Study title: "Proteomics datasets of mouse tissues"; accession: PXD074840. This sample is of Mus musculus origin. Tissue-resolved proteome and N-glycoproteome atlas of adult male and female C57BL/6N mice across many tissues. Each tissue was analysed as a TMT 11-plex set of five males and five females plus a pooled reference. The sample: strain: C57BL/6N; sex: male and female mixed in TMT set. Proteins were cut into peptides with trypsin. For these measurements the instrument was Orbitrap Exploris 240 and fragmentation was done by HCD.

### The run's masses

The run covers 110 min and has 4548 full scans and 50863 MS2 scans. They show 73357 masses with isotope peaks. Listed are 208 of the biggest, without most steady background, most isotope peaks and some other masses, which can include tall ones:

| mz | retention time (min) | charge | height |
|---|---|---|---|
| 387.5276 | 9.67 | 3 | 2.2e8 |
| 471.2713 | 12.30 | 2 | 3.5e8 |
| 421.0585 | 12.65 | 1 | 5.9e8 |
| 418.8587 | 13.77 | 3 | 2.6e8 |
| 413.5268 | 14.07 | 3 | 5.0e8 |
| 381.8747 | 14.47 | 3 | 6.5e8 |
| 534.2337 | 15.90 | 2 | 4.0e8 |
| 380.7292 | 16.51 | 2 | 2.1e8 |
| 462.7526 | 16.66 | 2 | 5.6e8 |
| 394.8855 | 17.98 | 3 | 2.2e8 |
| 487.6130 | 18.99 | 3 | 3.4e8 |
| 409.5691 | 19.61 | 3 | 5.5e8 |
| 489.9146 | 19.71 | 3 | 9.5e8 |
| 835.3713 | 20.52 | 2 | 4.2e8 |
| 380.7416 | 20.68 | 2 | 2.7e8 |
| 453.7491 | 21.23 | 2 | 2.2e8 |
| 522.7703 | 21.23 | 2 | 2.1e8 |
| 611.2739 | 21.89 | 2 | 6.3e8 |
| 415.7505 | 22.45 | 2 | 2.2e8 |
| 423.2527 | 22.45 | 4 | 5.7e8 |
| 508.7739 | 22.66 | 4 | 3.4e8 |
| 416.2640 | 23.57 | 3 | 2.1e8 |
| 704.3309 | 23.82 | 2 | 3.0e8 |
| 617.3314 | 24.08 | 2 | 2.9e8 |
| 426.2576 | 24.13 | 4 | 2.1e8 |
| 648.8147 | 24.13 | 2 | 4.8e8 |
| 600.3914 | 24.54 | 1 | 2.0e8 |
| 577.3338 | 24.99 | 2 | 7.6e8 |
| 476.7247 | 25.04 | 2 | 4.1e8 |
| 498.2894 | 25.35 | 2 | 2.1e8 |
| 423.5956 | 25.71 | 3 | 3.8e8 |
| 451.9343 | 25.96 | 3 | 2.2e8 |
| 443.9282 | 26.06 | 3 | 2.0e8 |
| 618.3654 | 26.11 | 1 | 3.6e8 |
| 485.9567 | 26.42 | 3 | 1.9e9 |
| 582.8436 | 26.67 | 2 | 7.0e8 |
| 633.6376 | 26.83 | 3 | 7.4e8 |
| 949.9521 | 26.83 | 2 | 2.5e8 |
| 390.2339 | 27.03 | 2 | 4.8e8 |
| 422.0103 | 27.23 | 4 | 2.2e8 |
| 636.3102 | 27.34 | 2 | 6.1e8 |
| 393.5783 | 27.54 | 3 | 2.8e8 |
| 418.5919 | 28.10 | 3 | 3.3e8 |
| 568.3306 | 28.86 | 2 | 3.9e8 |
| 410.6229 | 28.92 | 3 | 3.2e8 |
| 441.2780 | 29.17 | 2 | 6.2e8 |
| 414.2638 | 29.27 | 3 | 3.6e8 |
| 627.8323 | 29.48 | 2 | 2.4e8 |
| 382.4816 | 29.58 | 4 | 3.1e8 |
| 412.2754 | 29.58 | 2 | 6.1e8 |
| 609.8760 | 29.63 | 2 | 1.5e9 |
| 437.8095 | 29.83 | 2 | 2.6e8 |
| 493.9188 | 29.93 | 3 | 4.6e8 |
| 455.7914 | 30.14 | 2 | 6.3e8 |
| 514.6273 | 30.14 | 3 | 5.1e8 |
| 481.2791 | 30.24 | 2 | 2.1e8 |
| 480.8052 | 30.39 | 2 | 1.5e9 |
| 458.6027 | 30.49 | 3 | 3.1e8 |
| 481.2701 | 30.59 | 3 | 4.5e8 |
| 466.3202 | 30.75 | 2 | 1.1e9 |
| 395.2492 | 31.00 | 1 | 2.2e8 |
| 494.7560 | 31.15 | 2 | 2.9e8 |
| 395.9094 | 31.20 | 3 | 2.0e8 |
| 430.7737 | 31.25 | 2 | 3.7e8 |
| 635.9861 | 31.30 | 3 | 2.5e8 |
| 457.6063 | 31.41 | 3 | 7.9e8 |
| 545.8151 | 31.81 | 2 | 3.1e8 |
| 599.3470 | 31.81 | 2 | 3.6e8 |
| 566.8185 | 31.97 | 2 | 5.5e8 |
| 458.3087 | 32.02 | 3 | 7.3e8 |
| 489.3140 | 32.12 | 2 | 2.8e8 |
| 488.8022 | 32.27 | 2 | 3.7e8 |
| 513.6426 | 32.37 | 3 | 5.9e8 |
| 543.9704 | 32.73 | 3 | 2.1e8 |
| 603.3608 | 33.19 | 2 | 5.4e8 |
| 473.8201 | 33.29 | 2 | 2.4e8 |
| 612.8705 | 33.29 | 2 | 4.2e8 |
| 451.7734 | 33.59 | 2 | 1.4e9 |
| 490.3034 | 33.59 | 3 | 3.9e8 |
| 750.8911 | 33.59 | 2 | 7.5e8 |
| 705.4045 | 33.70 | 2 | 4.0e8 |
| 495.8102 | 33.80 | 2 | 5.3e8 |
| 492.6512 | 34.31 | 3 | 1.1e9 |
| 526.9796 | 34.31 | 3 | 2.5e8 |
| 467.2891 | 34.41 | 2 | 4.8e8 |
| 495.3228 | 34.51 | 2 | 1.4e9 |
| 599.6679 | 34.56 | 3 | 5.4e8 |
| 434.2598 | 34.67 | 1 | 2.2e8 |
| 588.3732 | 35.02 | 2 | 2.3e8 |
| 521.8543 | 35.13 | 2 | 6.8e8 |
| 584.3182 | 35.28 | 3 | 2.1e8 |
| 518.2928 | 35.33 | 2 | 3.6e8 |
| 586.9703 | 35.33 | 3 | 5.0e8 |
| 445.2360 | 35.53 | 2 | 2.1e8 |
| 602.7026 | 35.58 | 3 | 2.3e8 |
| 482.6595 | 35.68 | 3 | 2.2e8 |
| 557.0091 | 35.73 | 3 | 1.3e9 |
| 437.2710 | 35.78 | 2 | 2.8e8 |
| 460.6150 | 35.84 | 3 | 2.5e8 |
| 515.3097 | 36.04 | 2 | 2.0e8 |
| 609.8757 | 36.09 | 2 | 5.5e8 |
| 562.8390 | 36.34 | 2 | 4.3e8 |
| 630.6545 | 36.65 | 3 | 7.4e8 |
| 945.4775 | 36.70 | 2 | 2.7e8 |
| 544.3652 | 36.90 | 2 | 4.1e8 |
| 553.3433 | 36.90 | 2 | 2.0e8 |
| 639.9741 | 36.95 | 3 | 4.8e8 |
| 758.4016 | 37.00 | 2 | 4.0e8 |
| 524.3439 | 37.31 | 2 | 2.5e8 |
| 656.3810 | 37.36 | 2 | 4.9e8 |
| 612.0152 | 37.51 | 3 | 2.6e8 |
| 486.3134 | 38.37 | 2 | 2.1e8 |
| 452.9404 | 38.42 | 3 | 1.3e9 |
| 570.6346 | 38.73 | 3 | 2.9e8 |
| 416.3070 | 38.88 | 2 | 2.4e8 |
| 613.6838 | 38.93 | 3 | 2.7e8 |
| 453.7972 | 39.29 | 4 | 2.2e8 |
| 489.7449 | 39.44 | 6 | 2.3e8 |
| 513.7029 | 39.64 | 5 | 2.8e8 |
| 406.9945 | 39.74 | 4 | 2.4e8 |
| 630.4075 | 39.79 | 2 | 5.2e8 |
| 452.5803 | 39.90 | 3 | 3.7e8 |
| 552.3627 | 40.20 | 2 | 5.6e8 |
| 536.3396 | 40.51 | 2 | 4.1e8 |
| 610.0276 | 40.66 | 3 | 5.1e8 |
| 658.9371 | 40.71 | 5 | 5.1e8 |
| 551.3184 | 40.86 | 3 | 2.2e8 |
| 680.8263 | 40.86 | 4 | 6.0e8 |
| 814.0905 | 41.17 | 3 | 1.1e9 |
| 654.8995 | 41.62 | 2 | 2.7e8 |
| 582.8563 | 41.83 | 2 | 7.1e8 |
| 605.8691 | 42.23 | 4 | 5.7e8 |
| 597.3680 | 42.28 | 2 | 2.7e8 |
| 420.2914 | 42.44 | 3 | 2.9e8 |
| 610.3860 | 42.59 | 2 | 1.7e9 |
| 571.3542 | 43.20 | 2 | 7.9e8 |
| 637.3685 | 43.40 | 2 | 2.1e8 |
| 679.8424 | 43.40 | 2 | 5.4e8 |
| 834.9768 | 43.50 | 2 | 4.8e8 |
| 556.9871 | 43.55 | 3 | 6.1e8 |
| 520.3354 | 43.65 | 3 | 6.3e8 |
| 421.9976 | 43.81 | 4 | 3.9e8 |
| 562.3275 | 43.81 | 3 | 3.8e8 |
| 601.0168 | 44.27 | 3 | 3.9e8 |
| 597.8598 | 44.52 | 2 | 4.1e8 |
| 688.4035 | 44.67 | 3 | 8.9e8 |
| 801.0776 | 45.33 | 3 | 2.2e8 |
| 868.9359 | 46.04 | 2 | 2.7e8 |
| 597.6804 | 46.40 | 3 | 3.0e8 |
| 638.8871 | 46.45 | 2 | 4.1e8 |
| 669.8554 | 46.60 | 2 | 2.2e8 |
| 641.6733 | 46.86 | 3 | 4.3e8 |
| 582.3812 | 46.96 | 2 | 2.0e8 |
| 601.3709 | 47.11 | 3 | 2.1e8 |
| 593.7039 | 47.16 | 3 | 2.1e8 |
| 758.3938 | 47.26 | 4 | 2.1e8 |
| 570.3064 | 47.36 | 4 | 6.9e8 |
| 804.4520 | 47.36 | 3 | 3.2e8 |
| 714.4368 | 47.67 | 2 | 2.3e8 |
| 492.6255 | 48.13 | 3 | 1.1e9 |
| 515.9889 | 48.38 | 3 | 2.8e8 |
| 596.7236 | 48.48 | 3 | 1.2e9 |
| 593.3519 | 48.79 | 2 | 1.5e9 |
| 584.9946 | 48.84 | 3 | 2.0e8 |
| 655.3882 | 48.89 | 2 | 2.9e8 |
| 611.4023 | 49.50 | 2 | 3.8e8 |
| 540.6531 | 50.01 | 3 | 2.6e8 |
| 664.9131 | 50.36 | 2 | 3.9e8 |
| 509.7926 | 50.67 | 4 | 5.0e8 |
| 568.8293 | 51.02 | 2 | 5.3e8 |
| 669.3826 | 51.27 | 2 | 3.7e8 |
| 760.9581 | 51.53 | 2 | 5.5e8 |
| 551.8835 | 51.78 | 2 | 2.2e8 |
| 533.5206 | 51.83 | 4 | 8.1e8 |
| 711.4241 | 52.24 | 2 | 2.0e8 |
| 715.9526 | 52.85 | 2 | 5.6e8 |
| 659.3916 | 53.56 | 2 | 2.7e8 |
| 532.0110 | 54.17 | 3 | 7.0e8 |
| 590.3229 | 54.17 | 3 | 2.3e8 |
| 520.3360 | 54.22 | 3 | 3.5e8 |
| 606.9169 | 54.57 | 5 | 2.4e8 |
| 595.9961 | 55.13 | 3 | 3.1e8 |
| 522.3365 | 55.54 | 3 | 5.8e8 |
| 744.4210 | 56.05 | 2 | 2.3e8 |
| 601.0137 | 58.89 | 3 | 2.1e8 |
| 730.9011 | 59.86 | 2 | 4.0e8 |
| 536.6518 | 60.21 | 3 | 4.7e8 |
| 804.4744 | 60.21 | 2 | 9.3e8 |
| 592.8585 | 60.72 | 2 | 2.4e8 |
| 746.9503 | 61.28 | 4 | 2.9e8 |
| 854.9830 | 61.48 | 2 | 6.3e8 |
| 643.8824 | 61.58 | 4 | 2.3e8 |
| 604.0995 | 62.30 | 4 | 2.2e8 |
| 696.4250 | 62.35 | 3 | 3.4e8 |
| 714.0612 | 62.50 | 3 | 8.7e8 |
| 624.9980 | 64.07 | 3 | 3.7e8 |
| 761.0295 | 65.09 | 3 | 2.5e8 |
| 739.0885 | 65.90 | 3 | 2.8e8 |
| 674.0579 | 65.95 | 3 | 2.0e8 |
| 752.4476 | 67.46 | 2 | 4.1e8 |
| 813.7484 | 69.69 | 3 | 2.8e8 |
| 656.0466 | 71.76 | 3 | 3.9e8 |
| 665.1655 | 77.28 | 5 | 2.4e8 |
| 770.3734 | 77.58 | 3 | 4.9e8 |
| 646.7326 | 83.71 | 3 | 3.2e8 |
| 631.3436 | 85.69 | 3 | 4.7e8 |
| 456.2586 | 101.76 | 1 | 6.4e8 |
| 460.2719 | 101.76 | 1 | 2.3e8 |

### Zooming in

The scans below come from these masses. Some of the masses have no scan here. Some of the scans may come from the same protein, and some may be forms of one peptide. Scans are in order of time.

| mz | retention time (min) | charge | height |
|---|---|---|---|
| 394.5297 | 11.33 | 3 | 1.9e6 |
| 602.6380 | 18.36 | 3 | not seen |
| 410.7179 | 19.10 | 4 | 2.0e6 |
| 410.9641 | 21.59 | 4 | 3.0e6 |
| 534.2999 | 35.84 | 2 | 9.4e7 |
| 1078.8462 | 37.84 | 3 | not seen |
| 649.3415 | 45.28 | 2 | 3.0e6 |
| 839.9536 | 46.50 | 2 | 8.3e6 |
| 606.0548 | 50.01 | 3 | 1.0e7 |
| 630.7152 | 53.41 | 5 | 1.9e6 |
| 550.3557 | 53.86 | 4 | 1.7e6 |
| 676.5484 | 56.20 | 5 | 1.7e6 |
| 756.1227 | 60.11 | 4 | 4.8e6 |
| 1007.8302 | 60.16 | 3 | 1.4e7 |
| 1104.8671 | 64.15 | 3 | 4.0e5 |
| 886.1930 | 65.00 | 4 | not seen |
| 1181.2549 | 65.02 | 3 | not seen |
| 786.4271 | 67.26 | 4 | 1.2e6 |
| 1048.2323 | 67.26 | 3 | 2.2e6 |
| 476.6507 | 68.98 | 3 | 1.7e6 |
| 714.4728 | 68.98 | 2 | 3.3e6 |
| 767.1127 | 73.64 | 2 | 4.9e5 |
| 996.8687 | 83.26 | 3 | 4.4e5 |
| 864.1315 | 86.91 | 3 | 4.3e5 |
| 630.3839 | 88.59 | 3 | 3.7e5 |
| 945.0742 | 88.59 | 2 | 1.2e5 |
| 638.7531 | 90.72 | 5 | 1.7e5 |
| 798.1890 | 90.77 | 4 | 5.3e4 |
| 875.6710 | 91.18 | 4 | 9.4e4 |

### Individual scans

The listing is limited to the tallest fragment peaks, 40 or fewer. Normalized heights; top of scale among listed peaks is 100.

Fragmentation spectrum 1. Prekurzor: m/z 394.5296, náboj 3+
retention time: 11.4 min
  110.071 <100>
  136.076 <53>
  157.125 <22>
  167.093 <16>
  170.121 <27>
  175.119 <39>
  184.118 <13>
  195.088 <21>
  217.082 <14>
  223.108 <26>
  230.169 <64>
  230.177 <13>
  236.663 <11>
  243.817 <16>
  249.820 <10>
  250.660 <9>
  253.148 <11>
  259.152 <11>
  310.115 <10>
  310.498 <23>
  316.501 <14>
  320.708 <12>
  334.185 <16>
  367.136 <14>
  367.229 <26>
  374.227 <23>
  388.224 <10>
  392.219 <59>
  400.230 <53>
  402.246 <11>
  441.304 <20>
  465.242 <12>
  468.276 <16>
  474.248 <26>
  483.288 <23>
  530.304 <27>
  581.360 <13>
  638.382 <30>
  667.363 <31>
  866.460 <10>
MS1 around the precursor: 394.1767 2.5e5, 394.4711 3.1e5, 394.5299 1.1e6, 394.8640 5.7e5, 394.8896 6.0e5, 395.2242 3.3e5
Matched peaks: 367.23 (b1 +[+229.1629]-H); 184.12 (b1^2); 468.28 (b2 +T); 581.36 (b3 +L); 638.38 (b4 +G); 388.22 (b5^2 +H); 474.25 (b7^2 +GD); 217.08 (y2-H2O); 465.24 (b7-H2O^2); 310.12 (int(HGD)); 367.14 (int(GHGD)); 110.07 (immonium H); 230.17 (tag ion)
Top candidate: [+229.1629]-HTLGHGDES, 99%

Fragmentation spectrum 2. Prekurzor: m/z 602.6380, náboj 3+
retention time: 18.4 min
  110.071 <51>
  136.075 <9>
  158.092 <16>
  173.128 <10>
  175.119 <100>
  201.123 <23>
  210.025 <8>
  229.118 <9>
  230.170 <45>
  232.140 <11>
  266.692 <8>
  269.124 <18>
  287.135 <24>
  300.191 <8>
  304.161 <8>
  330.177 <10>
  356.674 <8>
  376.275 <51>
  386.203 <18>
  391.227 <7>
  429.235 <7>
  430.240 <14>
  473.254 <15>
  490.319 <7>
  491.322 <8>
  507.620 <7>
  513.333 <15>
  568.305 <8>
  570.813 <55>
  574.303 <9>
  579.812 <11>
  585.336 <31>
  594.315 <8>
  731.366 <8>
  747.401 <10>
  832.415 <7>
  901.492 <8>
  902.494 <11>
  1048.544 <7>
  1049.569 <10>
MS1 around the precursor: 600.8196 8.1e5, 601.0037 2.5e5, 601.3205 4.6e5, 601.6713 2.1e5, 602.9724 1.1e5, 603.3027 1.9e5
Matched peaks: 376.28 (y1 +K[+229.1629]); 513.33 (y2 +H); 568.31 (b3 +[+229.1629]-HNS); 731.37 (b4 +Y); 832.42 (b5 +T); 110.07 (immonium H); 136.08 (immonium Y); 230.17 (tag ion)
Top candidate: [+229.1629]-HNSYTC[+57.0215]EATHK[+229.1629], 99%

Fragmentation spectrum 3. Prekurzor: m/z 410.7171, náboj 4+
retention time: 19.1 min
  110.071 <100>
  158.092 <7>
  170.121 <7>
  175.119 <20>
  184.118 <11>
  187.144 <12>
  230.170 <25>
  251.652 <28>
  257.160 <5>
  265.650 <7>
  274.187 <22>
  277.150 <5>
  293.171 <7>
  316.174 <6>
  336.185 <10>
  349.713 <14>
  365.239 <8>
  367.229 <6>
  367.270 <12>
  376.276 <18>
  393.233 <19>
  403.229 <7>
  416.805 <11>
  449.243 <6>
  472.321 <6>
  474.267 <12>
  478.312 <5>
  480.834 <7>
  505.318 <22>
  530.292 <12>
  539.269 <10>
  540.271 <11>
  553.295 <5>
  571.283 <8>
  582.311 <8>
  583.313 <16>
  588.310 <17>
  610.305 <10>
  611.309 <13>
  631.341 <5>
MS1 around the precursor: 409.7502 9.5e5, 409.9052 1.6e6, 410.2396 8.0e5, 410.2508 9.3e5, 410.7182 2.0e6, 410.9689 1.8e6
Matched peaks: 175.12 (y1 +R); 274.19 (y2 +V); 403.23 (y3 +E); 474.27 (y4 +A); 588.31 (y5 +N); 393.23 (b1 +[+229.1629]-Y); 530.29 (b2 +H); 265.65 (b2^2); 631.34 (b3 +T); 316.17 (b3^2); 158.09 (y1-NH3); 257.16 (y2-NH3); 571.28 (y5-NH3); 449.24 (b6-H2O^2); 365.24 (a1); 110.07 (immonium H); 230.17 (tag ion)
Top candidate: [+229.1629]-YHTINGHNAEVR, 99%

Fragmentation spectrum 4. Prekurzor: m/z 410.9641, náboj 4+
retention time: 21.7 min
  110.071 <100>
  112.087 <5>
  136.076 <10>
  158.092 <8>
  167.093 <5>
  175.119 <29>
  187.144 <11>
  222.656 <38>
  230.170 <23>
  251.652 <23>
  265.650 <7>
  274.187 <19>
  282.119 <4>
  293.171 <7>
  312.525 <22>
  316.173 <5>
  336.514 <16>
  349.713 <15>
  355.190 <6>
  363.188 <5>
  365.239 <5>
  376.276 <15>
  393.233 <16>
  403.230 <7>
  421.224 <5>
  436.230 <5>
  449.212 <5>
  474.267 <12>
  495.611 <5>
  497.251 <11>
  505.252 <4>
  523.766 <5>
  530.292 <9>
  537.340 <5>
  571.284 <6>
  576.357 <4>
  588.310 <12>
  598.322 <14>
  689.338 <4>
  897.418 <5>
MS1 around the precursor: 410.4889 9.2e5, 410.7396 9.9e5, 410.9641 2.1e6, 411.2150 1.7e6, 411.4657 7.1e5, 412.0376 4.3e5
Relative to scan 3, this peptide measures about 0.99 Da heavier. Shared peaks include scan 3's b2, b2^2, b3^2, y1, y2, y3, y4 and y5.
Matched peaks: 175.12 (y1 +R); 274.19 (y2 +V); 403.23 (y3 +E); 474.27 (y4 +A); 588.31 (y5 +N); 363.19 (y6^2 +H); 897.42 (y8 +N[+0.9840]G); 449.21 (y8^2); 393.23 (b1 +[+229.1629]-Y); 530.29 (b2 +H); 265.65 (b2^2); 316.17 (b3^2 +T); 158.09 (y1-NH3); 571.28 (y5-NH3); 421.22 (b5-H2O^2); 365.24 (a1); 110.07 (immonium H); 112.09 (immonium R-NH3); 136.08 (immonium Y); 230.17 (tag ion)
Top candidate: [+229.1629]-YHTIN[+0.9840]GHNAEVR, 98%

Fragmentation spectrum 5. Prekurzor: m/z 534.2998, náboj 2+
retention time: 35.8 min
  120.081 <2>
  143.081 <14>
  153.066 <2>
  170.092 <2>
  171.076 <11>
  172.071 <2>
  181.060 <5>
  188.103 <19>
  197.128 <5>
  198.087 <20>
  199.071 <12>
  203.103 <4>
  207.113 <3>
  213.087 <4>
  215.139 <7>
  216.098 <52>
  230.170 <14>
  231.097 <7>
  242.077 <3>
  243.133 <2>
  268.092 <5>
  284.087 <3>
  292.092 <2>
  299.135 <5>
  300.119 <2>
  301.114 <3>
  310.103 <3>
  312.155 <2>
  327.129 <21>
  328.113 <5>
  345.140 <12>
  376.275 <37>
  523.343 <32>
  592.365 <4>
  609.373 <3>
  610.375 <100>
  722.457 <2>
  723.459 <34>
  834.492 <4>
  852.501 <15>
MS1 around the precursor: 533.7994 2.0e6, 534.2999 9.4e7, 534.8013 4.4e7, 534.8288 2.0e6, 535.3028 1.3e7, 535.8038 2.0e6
Matched peaks: 376.28 (y1 +K[+229.1629]); 610.38 (y3 +FS); 723.46 (y4 +L); 345.14 (b3 +[+42.0106]-NST); 592.37 (y3-H2O); 327.13 (b3-H2O); 328.11 (b3-NH3); 216.10 (a2); 197.13 (int(TL-H2O)); 215.14 (int(TL)); 120.08 (immonium F); 230.17 (tag ion)
Top candidate: [+42.0106]-NSTLFSK[+229.1629], 75%

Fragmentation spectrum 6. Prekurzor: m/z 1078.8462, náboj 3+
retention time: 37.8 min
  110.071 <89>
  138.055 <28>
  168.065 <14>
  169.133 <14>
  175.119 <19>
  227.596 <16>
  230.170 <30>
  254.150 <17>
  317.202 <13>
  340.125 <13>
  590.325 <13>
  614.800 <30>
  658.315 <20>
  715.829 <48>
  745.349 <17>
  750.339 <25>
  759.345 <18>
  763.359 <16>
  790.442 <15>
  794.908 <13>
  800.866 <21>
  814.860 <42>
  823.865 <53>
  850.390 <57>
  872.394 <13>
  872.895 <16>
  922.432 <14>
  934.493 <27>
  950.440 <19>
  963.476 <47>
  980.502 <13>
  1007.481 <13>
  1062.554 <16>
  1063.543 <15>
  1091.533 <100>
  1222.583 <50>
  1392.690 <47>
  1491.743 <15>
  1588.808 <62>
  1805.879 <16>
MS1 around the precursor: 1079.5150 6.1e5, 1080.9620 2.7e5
Matched peaks: 175.12 (y1 +R); 590.33 (y5); 790.44 (y7 +TV); 934.49 (y9 +GS); 1062.55 (y10 +Q); 1222.58 (y11 +C[+57.0215]); 1392.69 (y13 +GI); 1491.74 (y14 +V); 1588.81 (y15 +P); 794.91 (y15^2); 317.20 (b1 +[+229.1629]-S); 763.36 (b5); 850.39 (b6 +S); 963.48 (b7 +L); 1091.53 (b8 +Q); 614.80 (b9^2 +H); 658.32 (b10^2 +S); 715.83 (b11^2 +D); 759.35 (b12^2 +S); 823.87 (b13^2 +E); 872.39 (b14^2 +P); 950.44 (b16^2 +VG); 745.35 (b5-H2O); 750.34 (b12-H2O^2); 814.86 (b13-H2O^2); 1063.54 (a8); 254.15 (int(PVG)); 340.13 (int(HSD)); 110.07 (immonium H); 230.17 (tag ion); 872.90 (b14^2 13C)
Top candidate: [+229.1629]-SQASC[+57.0215]SLQHSDSEPVGIC[+57.0215]QGSTVQSSLR, 99%

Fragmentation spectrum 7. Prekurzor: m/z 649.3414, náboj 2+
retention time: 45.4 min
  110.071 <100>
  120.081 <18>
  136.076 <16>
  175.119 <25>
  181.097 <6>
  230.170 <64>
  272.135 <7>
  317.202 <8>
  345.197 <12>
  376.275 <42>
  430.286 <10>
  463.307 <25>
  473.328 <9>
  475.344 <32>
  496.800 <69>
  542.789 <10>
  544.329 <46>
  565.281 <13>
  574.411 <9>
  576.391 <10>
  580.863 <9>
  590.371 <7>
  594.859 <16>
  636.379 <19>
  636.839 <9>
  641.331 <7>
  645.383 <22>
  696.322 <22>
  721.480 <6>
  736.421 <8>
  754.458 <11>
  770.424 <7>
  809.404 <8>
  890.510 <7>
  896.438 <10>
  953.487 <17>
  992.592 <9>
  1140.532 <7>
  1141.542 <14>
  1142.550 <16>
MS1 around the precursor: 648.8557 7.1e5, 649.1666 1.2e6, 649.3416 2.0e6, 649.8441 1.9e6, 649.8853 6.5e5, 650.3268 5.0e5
Matched peaks: 175.12 (y1 +R); 953.49 (y8); 345.20 (b1 +[+229.1629]-D); 565.28 (b3 +GY); 696.32 (b4 +M); 809.40 (b5 +L); 896.44 (b6 +S); 272.14 (y2-NH3); 317.20 (a1); 136.08 (immonium Y); 230.17 (tag ion)
Top candidate: [+229.1629]-DGYMLSLNR, 99%

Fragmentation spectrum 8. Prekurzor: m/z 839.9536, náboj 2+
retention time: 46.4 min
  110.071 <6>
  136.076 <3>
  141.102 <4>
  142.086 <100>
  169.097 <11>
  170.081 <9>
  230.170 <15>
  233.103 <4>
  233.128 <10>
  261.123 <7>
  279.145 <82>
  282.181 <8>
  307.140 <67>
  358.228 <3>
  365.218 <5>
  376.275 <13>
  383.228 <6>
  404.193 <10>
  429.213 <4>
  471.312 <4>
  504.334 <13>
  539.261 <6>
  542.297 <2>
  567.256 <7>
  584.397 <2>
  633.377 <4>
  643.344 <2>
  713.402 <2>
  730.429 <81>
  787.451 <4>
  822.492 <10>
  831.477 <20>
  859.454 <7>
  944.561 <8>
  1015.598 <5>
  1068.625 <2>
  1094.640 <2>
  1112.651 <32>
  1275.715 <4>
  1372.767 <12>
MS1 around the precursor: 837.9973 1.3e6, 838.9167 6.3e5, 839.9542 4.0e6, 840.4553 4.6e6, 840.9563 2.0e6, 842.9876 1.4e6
Matched peaks: no ion series assigned
Top candidate: no reliable match

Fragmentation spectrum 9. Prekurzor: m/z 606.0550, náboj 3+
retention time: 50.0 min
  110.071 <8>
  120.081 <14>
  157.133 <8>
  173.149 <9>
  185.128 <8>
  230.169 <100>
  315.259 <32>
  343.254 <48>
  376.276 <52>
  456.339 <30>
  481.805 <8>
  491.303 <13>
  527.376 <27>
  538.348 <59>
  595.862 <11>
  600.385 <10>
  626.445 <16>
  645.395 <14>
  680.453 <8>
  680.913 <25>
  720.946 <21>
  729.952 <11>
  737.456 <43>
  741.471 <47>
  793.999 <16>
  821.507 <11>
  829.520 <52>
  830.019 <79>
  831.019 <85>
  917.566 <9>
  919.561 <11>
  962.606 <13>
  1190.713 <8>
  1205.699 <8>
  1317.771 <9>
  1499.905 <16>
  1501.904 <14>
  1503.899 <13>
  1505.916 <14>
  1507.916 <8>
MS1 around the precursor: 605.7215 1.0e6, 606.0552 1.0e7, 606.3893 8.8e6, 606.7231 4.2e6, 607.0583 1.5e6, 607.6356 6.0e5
Matched peaks: 376.28 (y1 +K[+229.1629]); 491.30 (y2 +D); 962.61 (y4 +NK[+229.1629]); 481.81 (y4^2); 538.35 (y5^2 +I); 1190.71 (y6 +D); 595.86 (y6^2); 645.40 (y7^2 +V); 680.91 (y8^2 +A); 737.46 (y9^2 +I); 343.25 (b1 +[+229.1629]-I); 456.34 (b2 +I); 527.38 (b3 +A); 626.45 (b4 +V); 741.47 (b5 +D); 720.95 (b9^2); 315.26 (a1); 600.39 (p-NH3^3); 157.13 (int(IA-CO)); 185.13 (int(IA)); 230.17 (tag ion)
Top candidate: [+229.1629]-IIAVDINK[+229.1629]DK[+229.1629], 99%

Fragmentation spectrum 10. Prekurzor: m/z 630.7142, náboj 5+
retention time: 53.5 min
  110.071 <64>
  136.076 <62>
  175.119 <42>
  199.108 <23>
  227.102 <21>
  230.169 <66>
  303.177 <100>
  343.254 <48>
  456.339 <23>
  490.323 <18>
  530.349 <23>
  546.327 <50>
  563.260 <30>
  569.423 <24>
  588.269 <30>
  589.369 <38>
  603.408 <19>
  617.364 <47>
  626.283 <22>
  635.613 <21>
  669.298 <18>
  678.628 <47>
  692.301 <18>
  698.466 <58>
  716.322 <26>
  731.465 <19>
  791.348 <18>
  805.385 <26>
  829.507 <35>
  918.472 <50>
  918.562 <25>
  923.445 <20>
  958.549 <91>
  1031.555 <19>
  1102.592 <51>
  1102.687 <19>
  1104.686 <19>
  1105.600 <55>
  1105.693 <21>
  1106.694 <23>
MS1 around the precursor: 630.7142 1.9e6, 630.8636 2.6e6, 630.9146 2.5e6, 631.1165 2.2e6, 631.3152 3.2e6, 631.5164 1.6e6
Matched peaks: no ion series assigned
Top candidate: unassigned

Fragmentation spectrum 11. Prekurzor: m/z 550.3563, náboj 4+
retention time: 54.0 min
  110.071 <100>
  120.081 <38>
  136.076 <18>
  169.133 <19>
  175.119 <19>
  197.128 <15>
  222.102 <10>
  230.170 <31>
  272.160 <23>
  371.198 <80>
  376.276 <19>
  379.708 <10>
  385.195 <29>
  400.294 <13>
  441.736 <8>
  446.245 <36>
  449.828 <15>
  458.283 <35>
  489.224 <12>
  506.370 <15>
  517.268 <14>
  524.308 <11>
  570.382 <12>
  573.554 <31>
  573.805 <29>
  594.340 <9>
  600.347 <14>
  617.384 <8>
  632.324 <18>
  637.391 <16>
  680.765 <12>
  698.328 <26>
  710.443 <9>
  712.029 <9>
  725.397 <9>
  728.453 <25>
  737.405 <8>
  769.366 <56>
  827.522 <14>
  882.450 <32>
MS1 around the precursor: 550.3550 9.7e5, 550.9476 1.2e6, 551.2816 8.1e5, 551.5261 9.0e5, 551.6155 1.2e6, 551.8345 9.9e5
Matched peaks: 175.12 (y1 +R); 594.34 (y8^2); 400.29 (b3^2 +[+229.1629]-K[+229.1629]LV); 449.83 (b4^2 +V); 506.37 (b5^2 +L); 120.08 (immonium F); 230.17 (tag ion)
Top candidate: [+229.1629]-K[+229.1629]LVVLPFPGK[+229.1629]EQR, 90%

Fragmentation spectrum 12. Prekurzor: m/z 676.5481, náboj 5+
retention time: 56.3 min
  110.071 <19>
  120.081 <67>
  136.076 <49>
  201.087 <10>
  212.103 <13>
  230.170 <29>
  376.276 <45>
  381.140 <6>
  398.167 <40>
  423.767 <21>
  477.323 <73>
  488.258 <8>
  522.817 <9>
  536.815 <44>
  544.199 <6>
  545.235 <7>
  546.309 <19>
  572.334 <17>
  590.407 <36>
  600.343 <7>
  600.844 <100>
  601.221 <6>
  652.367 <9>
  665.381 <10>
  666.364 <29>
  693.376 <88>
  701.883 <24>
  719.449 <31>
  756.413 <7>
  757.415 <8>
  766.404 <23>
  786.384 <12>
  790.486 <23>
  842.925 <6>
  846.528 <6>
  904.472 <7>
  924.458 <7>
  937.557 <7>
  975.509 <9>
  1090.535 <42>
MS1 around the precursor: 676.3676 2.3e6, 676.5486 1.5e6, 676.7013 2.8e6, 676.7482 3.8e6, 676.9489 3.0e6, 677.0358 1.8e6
Matched peaks: 544.20 (y5); 601.22 (y6 +G); 786.38 (y12^2); 842.93 (y13^2 +L); 924.46 (y14^2 +Y); 846.53 (b4); 423.77 (b4^2); 536.82 (b6^2 +PE); 572.33 (b7^2 +A); 600.84 (b8^2 +G); 666.36 (b9^2 +M); 701.88 (b10^2 +A); 766.40 (b11^2 +E); 904.47 (b13^2 +YL); 201.09 (int(EA)); 757.42 (int(FDK[+229.1629]H)); 110.07 (immonium H); 120.08 (immonium F); 136.08 (immonium Y); 230.17 (tag ion)
Top candidate: [+229.1629]-K[+229.1629]MGAPEAGMAEYLFDK[+229.1629]HTLGHGDES, 90%

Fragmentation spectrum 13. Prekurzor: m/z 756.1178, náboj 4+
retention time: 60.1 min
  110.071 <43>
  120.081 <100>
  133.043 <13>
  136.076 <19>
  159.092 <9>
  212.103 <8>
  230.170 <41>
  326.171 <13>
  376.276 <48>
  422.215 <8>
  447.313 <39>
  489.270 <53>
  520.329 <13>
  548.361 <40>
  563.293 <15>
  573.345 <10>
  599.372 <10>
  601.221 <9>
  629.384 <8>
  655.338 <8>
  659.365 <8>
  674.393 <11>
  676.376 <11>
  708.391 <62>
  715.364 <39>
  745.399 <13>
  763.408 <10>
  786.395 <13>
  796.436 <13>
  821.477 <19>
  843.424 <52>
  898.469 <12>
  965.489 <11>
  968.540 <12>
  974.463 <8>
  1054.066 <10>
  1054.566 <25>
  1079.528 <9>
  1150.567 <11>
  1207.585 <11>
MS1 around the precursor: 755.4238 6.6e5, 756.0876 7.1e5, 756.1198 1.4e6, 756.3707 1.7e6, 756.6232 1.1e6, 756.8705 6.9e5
Matched peaks: 601.22 (y6); 655.34 (y10^2); 489.27 (b3 +[+229.1629]-MGA); 715.36 (b5 +PE); 786.40 (b6 +A); 843.42 (b7 +G); 974.46 (b8 +M); 110.07 (immonium H); 120.08 (immonium F); 136.08 (immonium Y); 230.17 (tag ion)
Top candidate: [+229.1629]-MGAPEAGMAEYLFDK[+229.1629]HTLGHGDES, 90%

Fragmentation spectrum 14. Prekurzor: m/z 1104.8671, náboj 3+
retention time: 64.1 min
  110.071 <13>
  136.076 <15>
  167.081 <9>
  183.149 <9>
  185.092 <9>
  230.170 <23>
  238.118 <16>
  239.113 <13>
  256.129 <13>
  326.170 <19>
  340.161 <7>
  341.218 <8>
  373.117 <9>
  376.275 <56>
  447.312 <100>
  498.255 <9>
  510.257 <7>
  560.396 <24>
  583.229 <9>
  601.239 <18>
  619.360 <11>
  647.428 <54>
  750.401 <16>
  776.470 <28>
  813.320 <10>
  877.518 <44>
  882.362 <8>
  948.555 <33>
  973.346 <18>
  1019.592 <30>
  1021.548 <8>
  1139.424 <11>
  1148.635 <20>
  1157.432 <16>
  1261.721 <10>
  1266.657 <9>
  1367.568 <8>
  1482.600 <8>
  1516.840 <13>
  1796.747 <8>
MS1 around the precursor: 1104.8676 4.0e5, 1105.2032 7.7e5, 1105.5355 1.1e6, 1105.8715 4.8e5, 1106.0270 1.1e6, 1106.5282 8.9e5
Matched peaks: 376.28 (y1 +K[+229.1629]); 447.31 (y2 +A); 560.40 (y3 +L); 647.43 (y4 +S); 776.47 (y5 +E); 877.52 (y6 +T); 948.56 (y7 +A); 1019.59 (y8 +A); 1148.64 (y9 +E); 1261.72 (y10 +L); 1516.84 (y13 +PSA); 239.11 (b2 +TH); 340.16 (b3 +T); 601.24 (b5 +TC[+57.0215]); 813.32 (b7 +PD); 973.35 (b8 +C[+57.0215]); 1157.43 (b10 +PS); 1367.57 (b12 +PI); 1482.60 (b13 +D); 1796.75 (b16 +LSN); 1021.55 (y18-NH3^2); 583.23 (b5-H2O); 1139.42 (b10-H2O); 167.08 (int(PS-H2O)); 185.09 (int(PS)); 238.12 (int(PSA-H2O)); 256.13 (int(PSA)); 326.17 (int(PID)); 373.12 (int(C[+57.0215]PD)); 498.26 (int(PSALE)); 510.26 (int(PSPID)); 110.07 (immonium H); 230.17 (tag ion)
Top candidate: THTTC[+57.0215]PDC[+57.0215]PSPIDLSNPSALEAATESLAK[+229.1629], 99%

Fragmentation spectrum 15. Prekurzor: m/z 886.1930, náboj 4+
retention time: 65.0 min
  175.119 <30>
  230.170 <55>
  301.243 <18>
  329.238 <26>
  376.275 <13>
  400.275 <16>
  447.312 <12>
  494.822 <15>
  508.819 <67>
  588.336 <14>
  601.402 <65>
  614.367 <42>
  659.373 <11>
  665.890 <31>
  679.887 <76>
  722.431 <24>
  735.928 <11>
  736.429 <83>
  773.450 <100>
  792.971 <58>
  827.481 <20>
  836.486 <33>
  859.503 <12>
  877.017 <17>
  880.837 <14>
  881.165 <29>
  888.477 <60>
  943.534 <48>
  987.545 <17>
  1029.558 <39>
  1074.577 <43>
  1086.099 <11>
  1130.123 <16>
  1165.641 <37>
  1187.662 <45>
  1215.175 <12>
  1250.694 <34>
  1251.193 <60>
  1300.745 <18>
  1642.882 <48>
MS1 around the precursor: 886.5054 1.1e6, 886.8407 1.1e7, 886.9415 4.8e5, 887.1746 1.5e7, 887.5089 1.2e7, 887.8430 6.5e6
Matched peaks: 376.28 (y1 +K[+229.1629]); 447.31 (y2 +A); 859.50 (y6-H2O); 230.17 (tag ion)
Top candidate: [+229.1629]-THTTC[+57.0215]PDC[+57.0215]PSPIDLSNPSALEAATESLAK[+229.1629], 60%
Likely co-fragmented peptide: [+229.1629]-VAGMAK[+229.1629]PNMIISVNGDLVTIR (3+), giving 175.12 (y1); 400.28 (b2); 588.34 (b4); 601.40 (y5); 659.37 (b5); 773.45 (y7)

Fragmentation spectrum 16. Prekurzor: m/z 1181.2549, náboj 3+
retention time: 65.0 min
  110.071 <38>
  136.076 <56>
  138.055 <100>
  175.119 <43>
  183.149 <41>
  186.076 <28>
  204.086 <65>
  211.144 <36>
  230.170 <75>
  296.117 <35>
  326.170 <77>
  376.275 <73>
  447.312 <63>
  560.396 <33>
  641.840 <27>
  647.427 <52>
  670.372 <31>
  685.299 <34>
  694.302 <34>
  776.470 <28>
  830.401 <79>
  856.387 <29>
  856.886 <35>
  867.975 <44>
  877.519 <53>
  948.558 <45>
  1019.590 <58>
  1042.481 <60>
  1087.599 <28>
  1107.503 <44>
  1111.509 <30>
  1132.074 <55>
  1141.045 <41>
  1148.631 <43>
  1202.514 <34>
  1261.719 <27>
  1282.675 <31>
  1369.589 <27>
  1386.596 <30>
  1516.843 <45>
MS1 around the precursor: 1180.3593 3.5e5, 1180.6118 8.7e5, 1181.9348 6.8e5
Against scan 14, the neutral mass is about 229.16 Da heavier. Recurring here: that scan's y4, y5, y6, y7, y8, y9, y10 and y13. Moved by the same mass: that scan's b5 to 830.40, b7 to 1042.48, b8 to 1202.51, b10 to 1386.60.
Matched peaks: 376.28 (y1 +K[+229.1629]); 447.31 (y2 +A); 560.40 (y3 +L); 647.43 (y4 +S); 776.47 (y5 +E); 877.52 (y6 +T); 948.56 (y7 +A); 1019.59 (y8 +A); 1148.63 (y9 +E); 1261.72 (y10 +L); 1516.84 (y13 +PSA); 670.37 (b4); 830.40 (b5 +C[+57.0215]); 1042.48 (b7 +PD); 1202.51 (b8 +C[+57.0215]); 1386.60 (b10 +PS); 856.39 (b13^2 +PID); 183.15 (int(PI-CO)); 211.14 (int(PI)); 326.17 (int(PID)); 110.07 (immonium H); 230.17 (tag ion); 856.89 (b13^2 13C)
Top candidate: [+229.1629]-THTTC[+57.0215]PDC[+57.0215]PSPIDLSNPSALEAATESLAK[+229.1629], 99%

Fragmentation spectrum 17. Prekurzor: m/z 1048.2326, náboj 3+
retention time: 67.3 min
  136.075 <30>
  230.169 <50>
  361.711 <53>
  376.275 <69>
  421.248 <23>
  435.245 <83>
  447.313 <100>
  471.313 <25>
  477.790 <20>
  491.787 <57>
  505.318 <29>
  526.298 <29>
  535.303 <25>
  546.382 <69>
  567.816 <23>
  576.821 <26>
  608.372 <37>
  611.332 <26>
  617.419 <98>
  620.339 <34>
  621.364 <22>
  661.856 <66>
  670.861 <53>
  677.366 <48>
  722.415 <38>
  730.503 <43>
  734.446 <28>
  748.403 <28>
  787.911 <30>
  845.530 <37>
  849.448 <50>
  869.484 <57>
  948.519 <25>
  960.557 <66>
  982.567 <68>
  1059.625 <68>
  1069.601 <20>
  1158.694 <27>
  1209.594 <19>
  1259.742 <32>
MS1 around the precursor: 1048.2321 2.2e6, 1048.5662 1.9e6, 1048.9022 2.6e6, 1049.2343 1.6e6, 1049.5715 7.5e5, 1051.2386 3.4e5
Matched peaks: 376.28 (y1 +K[+229.1629]); 447.31 (y2 +A); 546.38 (y3 +V); 617.42 (y4 +A); 730.50 (y5 +I); 845.53 (y6 +D); 960.56 (y7 +D); 1059.63 (y8 +V); 1158.69 (y9 +V); 1259.74 (y10 +T); 471.31 (b2 +[+229.1629]-QI); 608.37 (b3 +H); 722.42 (b4 +N); 361.71 (b4^2); 869.48 (b5 +F); 435.25 (b5^2); 982.57 (b6 +I); 491.79 (b6^2); 1069.60 (b7 +S); 535.30 (b7^2); 621.36 (y10-H2O^2); 526.30 (b7-H2O^2); 576.82 (b8-H2O^2); 620.34 (b9-H2O^2); 670.86 (b10-H2O^2); 787.91 (b12-H2O^2); 136.08 (immonium Y); 230.17 (tag ion)
Top candidate: [+229.1629]-QIHNFISTSTFSQYTVVDDIAVAK[+229.1629], 99%
Likely co-fragmented peptide: [+229.1629]-IMFINNC[+57.0215]SLTDDSEYYVTAGDEK[+229.1629] (3+), giving 505.32 (y2); 677.37 (y4); 734.45 (b4); 748.40 (y5); 849.45 (y6); 948.52 (y7); 1209.59 (b8)

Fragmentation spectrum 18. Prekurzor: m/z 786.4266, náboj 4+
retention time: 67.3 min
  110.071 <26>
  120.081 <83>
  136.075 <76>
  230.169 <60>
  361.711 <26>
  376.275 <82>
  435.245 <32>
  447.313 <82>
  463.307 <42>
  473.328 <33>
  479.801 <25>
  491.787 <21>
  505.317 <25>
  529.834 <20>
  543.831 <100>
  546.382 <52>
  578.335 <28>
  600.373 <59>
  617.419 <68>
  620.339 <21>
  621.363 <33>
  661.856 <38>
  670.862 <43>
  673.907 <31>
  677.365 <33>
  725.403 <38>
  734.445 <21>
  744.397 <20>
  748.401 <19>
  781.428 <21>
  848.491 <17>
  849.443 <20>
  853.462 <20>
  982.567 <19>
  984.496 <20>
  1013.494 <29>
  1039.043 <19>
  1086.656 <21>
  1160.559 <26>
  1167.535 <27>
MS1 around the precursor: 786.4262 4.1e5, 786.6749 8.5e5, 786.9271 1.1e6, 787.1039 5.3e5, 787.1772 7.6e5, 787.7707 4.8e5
Same neutral mass as scan 17, at another charge and at about the same time. Recurring here: scan 17's b4^2, b5^2, b6, b6^2, y1, y2, y3 and y4.
Matched peaks: 376.28 (y1 +K[+229.1629]); 447.31 (y2 +A); 546.38 (y3 +V); 617.42 (y4 +A); 361.71 (b4^2); 435.25 (b5^2 +F); 982.57 (b6 +I); 491.79 (b6^2); 621.36 (y10-H2O^2); 620.34 (b9-H2O^2); 670.86 (b10-H2O^2); 744.40 (b11-H2O^2); 984.50 (b15-NH3^2); 110.07 (immonium H); 120.08 (immonium F); 136.08 (immonium Y); 230.17 (tag ion)
Top candidate: [+229.1629]-QIHNFISTSTFSQYTVVDDIAVAK[+229.1629], 90%

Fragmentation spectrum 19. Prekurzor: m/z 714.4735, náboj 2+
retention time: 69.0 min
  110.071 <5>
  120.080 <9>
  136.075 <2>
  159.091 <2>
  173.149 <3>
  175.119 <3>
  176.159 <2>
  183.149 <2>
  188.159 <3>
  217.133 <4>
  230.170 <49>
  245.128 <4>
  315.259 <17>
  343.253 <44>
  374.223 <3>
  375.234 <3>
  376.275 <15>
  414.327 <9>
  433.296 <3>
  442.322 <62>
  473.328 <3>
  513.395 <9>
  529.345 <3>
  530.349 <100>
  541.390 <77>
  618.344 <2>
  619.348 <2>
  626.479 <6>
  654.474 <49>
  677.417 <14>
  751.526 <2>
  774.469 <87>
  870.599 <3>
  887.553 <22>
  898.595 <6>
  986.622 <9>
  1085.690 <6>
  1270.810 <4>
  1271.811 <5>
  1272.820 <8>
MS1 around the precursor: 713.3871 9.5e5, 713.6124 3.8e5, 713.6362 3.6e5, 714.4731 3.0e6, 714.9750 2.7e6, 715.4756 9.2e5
Matched peaks: 376.28 (y1 +K[+229.1629]); 433.30 (y2 +G); 530.35 (y3 +P); 677.42 (y4 +F); 774.47 (y5 +P); 887.55 (y6 +L); 986.62 (y7 +V); 1085.69 (y8 +V); 343.25 (b1 +[+229.1629]-L); 442.32 (b2 +V); 541.39 (b3 +V); 654.47 (b4 +L); 751.53 (b5 +P); 898.60 (b6 +F); 315.26 (a1); 414.33 (a2); 513.40 (a3); 626.48 (a4); 870.60 (a6); 217.13 (int(PF-CO)); 245.13 (int(PF)); 120.08 (immonium F); 230.17 (tag ion)
Top candidate: [+229.1629]-LVVLPFPGK[+229.1629], 99%

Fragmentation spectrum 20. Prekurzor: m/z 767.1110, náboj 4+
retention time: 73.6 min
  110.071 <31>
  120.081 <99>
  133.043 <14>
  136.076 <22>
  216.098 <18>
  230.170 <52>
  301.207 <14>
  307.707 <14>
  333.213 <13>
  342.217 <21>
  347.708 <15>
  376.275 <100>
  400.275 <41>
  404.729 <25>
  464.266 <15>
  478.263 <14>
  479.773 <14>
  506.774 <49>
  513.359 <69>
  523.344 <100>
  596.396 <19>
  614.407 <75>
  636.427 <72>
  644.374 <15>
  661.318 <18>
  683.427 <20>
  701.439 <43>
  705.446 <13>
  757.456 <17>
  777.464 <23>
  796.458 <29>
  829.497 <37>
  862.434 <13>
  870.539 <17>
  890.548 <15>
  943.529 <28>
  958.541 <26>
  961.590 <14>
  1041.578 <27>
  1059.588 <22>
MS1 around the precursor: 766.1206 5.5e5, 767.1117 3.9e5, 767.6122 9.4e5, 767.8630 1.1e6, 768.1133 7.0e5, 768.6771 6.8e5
Matched peaks: no ion series assigned
Top candidate: unidentified

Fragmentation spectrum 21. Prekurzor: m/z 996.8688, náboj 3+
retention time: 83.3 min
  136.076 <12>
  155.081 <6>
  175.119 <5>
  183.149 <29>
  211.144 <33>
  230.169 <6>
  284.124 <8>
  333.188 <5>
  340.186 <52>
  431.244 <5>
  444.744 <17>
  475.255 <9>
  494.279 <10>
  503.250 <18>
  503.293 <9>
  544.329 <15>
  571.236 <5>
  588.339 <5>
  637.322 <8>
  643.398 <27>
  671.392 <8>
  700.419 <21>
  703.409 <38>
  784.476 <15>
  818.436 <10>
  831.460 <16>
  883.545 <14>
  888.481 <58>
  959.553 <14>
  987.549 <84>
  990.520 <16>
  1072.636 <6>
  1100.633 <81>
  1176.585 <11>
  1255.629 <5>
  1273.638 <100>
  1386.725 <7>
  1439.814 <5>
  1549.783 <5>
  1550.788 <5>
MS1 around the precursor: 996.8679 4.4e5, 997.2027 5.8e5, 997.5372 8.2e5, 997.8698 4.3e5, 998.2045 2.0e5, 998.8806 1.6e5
Matched peaks: 175.12 (y1 +R); 333.19 (y3 +TG); 503.29 (y5 +GL); 703.41 (y7 +SL); 818.44 (y8 +D); 990.52 (y10 +TA); 1176.59 (y12 +GE); 1273.64 (y13 +P); 637.32 (y13^2); 1386.73 (y14 +L); 1549.78 (y15 +Y); 431.24 (b2 +[+229.1629]-SN); 544.33 (b3 +L); 643.40 (b4 +V); 700.42 (b5 +G); 831.46 (b6 +M); 888.48 (b7 +G); 987.55 (b8 +V); 1100.63 (b9 +I); 1439.81 (b12 +PLE); 1255.63 (y13-H2O); 959.55 (a8); 1072.64 (a9); 155.08 (int(PG)); 183.15 (int(IP-CO)); 211.14 (int(IP)); 284.12 (int(PGE)); 340.19 (int(PLE)); 503.25 (int(PLEY)); 571.24 (int(PGETAD)); 136.08 (immonium Y); 230.17 (tag ion); 1550.79 (y15 13C)
Top candidate: [+229.1629]-SNLVGMGVIPLEYLPGETADSLGLTGR, 99%

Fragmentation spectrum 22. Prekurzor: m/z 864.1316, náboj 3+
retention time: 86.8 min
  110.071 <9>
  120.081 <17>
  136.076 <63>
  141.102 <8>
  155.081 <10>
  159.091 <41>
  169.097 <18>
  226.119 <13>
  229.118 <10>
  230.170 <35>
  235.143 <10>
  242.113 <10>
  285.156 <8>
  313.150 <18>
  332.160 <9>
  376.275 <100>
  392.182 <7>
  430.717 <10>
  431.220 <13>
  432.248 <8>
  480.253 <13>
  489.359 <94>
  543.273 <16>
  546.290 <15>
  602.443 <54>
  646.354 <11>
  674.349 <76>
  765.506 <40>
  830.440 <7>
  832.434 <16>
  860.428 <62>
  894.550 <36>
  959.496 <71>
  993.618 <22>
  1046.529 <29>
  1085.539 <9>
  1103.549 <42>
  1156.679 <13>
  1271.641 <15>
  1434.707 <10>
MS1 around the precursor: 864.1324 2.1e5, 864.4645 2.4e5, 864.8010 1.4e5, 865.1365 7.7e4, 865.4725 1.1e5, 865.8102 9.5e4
Matched peaks: 376.28 (y1 +K[+229.1629]); 489.36 (y2 +I); 602.44 (y3 +L); 765.51 (y4 +Y); 894.55 (y5 +E); 993.62 (y6 +V); 1156.68 (y7 +Y); 432.25 (b2 +[+229.1629]-AM); 546.29 (b3 +N); 674.35 (b4 +Q); 860.43 (b5 +W); 959.50 (b6 +V); 1046.53 (b7 +S); 1103.55 (b8 +G); 1271.64 (b10 +PA); 1434.71 (b11 +Y); 1085.54 (b8-H2O); 646.35 (a4); 832.43 (a5); 141.10 (int(PA-CO)); 155.08 (int(GP)); 169.10 (int(PA)); 226.12 (int(GPA)); 229.12 (int(VE)); 242.11 (int(SGP)); 313.15 (int(SGPA)); 332.16 (int(PAY)); 392.18 (int(YVE)); 136.08 (immonium Y); 159.09 (immonium W); 230.17 (tag ion)
Top candidate: [+229.1629]-AMNQWVSGPAYYVEYLIK[+229.1629], 99%

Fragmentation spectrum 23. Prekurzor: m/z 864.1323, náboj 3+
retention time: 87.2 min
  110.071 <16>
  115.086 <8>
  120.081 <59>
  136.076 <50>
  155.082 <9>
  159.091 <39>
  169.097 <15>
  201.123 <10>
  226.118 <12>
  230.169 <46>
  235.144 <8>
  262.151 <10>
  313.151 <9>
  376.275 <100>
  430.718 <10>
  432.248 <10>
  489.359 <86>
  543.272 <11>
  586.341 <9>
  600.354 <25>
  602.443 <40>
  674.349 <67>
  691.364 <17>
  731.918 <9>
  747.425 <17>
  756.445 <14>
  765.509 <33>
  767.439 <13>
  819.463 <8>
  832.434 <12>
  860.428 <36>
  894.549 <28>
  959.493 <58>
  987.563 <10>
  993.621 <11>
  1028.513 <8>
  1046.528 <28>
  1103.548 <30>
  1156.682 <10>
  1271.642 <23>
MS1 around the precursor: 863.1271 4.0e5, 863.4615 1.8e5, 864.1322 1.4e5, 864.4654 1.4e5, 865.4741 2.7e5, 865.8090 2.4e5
Same precursor as scan 22 and at about the same time. Shared peaks include scan 22's b10, y1, y2, y3, y4, y5, y6 and y7.
Matched peaks: 376.28 (y1 +K[+229.1629]); 489.36 (y2 +I); 602.44 (y3 +L); 765.51 (y4 +Y); 894.55 (y5 +E); 993.62 (y6 +V); 1156.68 (y7 +Y); 432.25 (b2 +[+229.1629]-AM); 674.35 (b4 +NQ); 860.43 (b5 +W); 959.49 (b6 +V); 1046.53 (b7 +S); 1103.55 (b8 +G); 1271.64 (b10 +PA); 1028.51 (b7-H2O); 832.43 (a5); 155.08 (int(GP)); 169.10 (int(PA)); 226.12 (int(GPA)); 313.15 (int(SGPA)); 136.08 (immonium Y); 159.09 (immonium W); 230.17 (tag ion)
Top candidate: [+229.1629]-AMNQWVSGPAYYVEYLIK[+229.1629], 99%

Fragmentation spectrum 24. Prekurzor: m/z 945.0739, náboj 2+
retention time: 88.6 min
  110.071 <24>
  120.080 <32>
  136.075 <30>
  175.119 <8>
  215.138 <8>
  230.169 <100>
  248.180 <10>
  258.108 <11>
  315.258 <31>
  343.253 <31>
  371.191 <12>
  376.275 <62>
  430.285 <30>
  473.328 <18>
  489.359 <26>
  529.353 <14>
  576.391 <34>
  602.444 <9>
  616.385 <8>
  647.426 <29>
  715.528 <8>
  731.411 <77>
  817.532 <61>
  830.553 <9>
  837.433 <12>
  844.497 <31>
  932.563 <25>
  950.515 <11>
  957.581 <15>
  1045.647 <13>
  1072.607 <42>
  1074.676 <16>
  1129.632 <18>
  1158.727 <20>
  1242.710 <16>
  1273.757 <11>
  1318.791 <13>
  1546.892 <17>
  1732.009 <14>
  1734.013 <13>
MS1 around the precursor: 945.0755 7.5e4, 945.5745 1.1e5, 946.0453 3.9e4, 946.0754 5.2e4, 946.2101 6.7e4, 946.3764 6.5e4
Matched peaks: 376.28 (y1 +K[+229.1629]); 489.36 (y2 +L); 576.39 (y3 +S); 647.43 (y4 +A); 817.53 (y6 +GI); 932.56 (y7 +N[+0.9840]); 1045.65 (y8 +I); 1158.73 (y9 +L); 1273.76 (y10 +D); 1546.89 (y13 +SVS); 343.25 (b1 +[+229.1629]-I); 430.29 (b2 +S); 529.35 (b3 +V); 616.39 (b4 +S); 731.41 (b5 +D); 844.50 (b6 +L); 957.58 (b7 +I); 1072.61 (b8 +N[+0.9840]); 1129.63 (b9 +G); 1242.71 (b10 +I); 315.26 (a1); 230.17 (tag ion)
Top candidate: [+229.1629]-ISVSDLIN[+0.9840]GIASLK[+229.1629], 99%

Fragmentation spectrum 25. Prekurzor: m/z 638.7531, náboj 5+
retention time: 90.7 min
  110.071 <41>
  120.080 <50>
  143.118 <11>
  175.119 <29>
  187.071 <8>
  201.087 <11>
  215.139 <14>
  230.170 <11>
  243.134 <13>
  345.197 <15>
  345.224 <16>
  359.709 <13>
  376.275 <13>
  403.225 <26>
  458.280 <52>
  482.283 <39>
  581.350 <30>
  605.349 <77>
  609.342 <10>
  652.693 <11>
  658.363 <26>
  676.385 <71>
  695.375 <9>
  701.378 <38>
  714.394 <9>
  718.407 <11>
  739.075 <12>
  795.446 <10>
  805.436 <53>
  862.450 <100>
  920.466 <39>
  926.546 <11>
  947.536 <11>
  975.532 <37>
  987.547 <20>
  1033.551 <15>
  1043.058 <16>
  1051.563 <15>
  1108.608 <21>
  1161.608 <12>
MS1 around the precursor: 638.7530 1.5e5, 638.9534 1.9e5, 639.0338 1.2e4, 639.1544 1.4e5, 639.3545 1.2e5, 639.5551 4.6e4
Matched peaks: 175.12 (y1 +R); 345.22 (y3 +AV); 482.28 (y4 +H); 581.35 (y5 +V); 718.41 (y6 +H); 359.71 (y6^2); 403.23 (y7^2 +S); 920.47 (y8 +D); 1033.55 (y9 +L); 1161.61 (y10 +Q); 609.34 (y16^3); 658.36 (y17^3 +F); 1051.56 (y18^2 +E); 701.38 (y18^3); 739.08 (y19^3 +L); 345.20 (b1 +[+229.1629]-D); 458.28 (b2 +L); 605.35 (b3 +F); 676.39 (b4 +A); 862.45 (b6 +EG); 975.53 (b7 +L); 1043.06 (y18-NH3^2); 947.54 (a7); 187.07 (int(EG)); 201.09 (int(AE)); 215.14 (int(LE-CO)); 243.13 (int(LE)); 110.07 (immonium H); 120.08 (immonium F); 230.17 (tag ion)
Top candidate: [+229.1629]-DLFAEGLLEFLRPAVQQLDSHVHAVR, 99%

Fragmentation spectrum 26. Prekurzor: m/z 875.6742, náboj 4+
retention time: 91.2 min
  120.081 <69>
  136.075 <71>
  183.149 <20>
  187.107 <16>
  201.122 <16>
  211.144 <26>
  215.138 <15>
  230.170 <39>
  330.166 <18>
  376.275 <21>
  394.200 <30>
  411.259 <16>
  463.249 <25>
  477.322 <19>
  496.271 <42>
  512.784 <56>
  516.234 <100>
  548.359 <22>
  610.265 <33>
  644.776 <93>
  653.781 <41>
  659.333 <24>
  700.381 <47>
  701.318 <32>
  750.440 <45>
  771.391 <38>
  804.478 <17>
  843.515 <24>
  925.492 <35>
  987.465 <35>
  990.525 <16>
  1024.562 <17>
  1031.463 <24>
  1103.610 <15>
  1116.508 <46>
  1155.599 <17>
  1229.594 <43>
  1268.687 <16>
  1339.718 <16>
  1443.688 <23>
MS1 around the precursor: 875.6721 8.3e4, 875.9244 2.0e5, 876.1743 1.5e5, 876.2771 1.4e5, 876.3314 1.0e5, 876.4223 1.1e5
Matched peaks: 771.39 (y6); 987.47 (y8 +TD); 1116.51 (y9 +E); 1229.59 (y10 +L); 1443.69 (y12 +DV); 496.27 (b2 +[+229.1629]-EH); 659.33 (b3 +Y); 394.20 (b4^2 +Q); 1031.46 (b6 +ED); 516.23 (b6^2); 610.27 (b8^2 +MG); 653.78 (b9^2 +S); 644.78 (b9-H2O^2); 701.32 (b10-H2O^2); 201.12 (int(SL)); 215.14 (int(LT)); 330.17 (int(TLD)); 120.08 (immonium F); 136.08 (immonium Y); 230.17 (tag ion)
Top candidate: [+229.1629]-EHYQEDMGSLFYLTLDVLETDC[+57.0215]HVLSR, 90%

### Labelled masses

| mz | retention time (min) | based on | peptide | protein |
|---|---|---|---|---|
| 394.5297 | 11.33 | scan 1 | [+229.1629]-HTLGHGDES | Fth1 |
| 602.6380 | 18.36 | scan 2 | [+229.1629]-HNSYTC[+57.0215]EATHK[+229.1629] | Igkc |
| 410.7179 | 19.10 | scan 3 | [+229.1629]-YHTINGHNAEVR | Hnrnpa2b1 |
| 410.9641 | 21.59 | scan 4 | [+229.1629]-YHTIN[+0.9840]GHNAEVR | Hnrnpa2b1 |
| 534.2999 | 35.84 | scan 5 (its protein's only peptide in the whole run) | [+42.0106]-NSTLFSK[+229.1629] (uncertain) | Npy1r, if the peptide is right (rests on one peptide) |
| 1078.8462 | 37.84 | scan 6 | [+229.1629]-SQASC[+57.0215]SLQHSDSEPVGIC[+57.0215]QGSTVQSSLR | Fetub |
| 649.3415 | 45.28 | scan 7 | [+229.1629]-DGYMLSLNR | Fetub |
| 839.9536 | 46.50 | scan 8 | unknown | - |
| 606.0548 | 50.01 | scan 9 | [+229.1629]-IIAVDINK[+229.1629]DK[+229.1629] | Adh1 |
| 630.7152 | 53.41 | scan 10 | unknown | - |
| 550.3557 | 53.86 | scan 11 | [+229.1629]-K[+229.1629]LVVLPFPGK[+229.1629]EQR | Fetub |
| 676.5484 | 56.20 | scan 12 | [+229.1629]-K[+229.1629]MGAPEAGMAEYLFDK[+229.1629]HTLGHGDES | Fth1 |
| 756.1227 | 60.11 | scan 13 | [+229.1629]-MGAPEAGMAEYLFDK[+229.1629]HTLGHGDES | Fth1 |
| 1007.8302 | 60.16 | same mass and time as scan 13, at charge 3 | [+229.1629]-MGAPEAGMAEYLFDK[+229.1629]HTLGHGDES | Fth1 |
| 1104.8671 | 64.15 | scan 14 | THTTC[+57.0215]PDC[+57.0215]PSPIDLSNPSALEAATESLAK[+229.1629] | Fetub |
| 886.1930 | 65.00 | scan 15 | [+229.1629]-THTTC[+57.0215]PDC[+57.0215]PSPIDLSNPSALEAATESLAK[+229.1629] (uncertain) | Fetub, if the peptide is right |
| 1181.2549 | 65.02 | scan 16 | [+229.1629]-THTTC[+57.0215]PDC[+57.0215]PSPIDLSNPSALEAATESLAK[+229.1629] | Fetub |
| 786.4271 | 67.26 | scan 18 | [+229.1629]-QIHNFISTSTFSQYTVVDDIAVAK[+229.1629] | Adh1 |
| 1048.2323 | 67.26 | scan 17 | [+229.1629]-QIHNFISTSTFSQYTVVDDIAVAK[+229.1629] | Adh1 |
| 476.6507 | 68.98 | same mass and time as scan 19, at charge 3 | [+229.1629]-LVVLPFPGK[+229.1629] | Fetub |
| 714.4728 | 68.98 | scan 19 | [+229.1629]-LVVLPFPGK[+229.1629] | Fetub |
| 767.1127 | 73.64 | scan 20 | unknown | - |
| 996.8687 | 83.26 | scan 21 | [+229.1629]-SNLVGMGVIPLEYLPGETADSLGLTGR | Aco1 |
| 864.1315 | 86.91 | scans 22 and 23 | [+229.1629]-AMNQWVSGPAYYVEYLIK[+229.1629] | Fetub |
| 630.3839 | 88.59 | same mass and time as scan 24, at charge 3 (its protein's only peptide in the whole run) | [+229.1629]-ISVSDLIN[+0.9840]GIASLK[+229.1629] | Cd47 (rests on one peptide) |
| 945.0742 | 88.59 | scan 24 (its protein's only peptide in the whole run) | [+229.1629]-ISVSDLIN[+0.9840]GIASLK[+229.1629] | Cd47 (rests on one peptide) |
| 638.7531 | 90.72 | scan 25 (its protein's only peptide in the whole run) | [+229.1629]-DLFAEGLLEFLRPAVQQLDSHVHAVR | Snapin (rests on one peptide) |
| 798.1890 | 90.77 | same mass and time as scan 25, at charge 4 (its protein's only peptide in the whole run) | [+229.1629]-DLFAEGLLEFLRPAVQQLDSHVHAVR | Snapin (rests on one peptide) |
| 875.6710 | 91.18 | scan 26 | [+229.1629]-EHYQEDMGSLFYLTLDVLETDC[+57.0215]HVLSR | Fetub |

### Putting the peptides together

- Scans 1, 12 and 13: 3 peptides of Ferritin heavy chain (Fth1, P09528). These scans cover residues 158-182 of its 182 residues.
- Scans 6, 7, 11, 14, 16, 19, 22, 23 and 26: 7 peptides of Fetuin-B (Fetub, Q9QXC1). These scans cover residues 61-69, 75-101, 150-178, 196-213, 220-247 and 358-370 of its 388 residues. Scan 15 may belong here too.
- Scans 9, 17 and 18: 2 peptides of Alcohol dehydrogenase 1 (Adh1, P00329). These scans cover residues 137-160 and 220-229 of its 375 residues.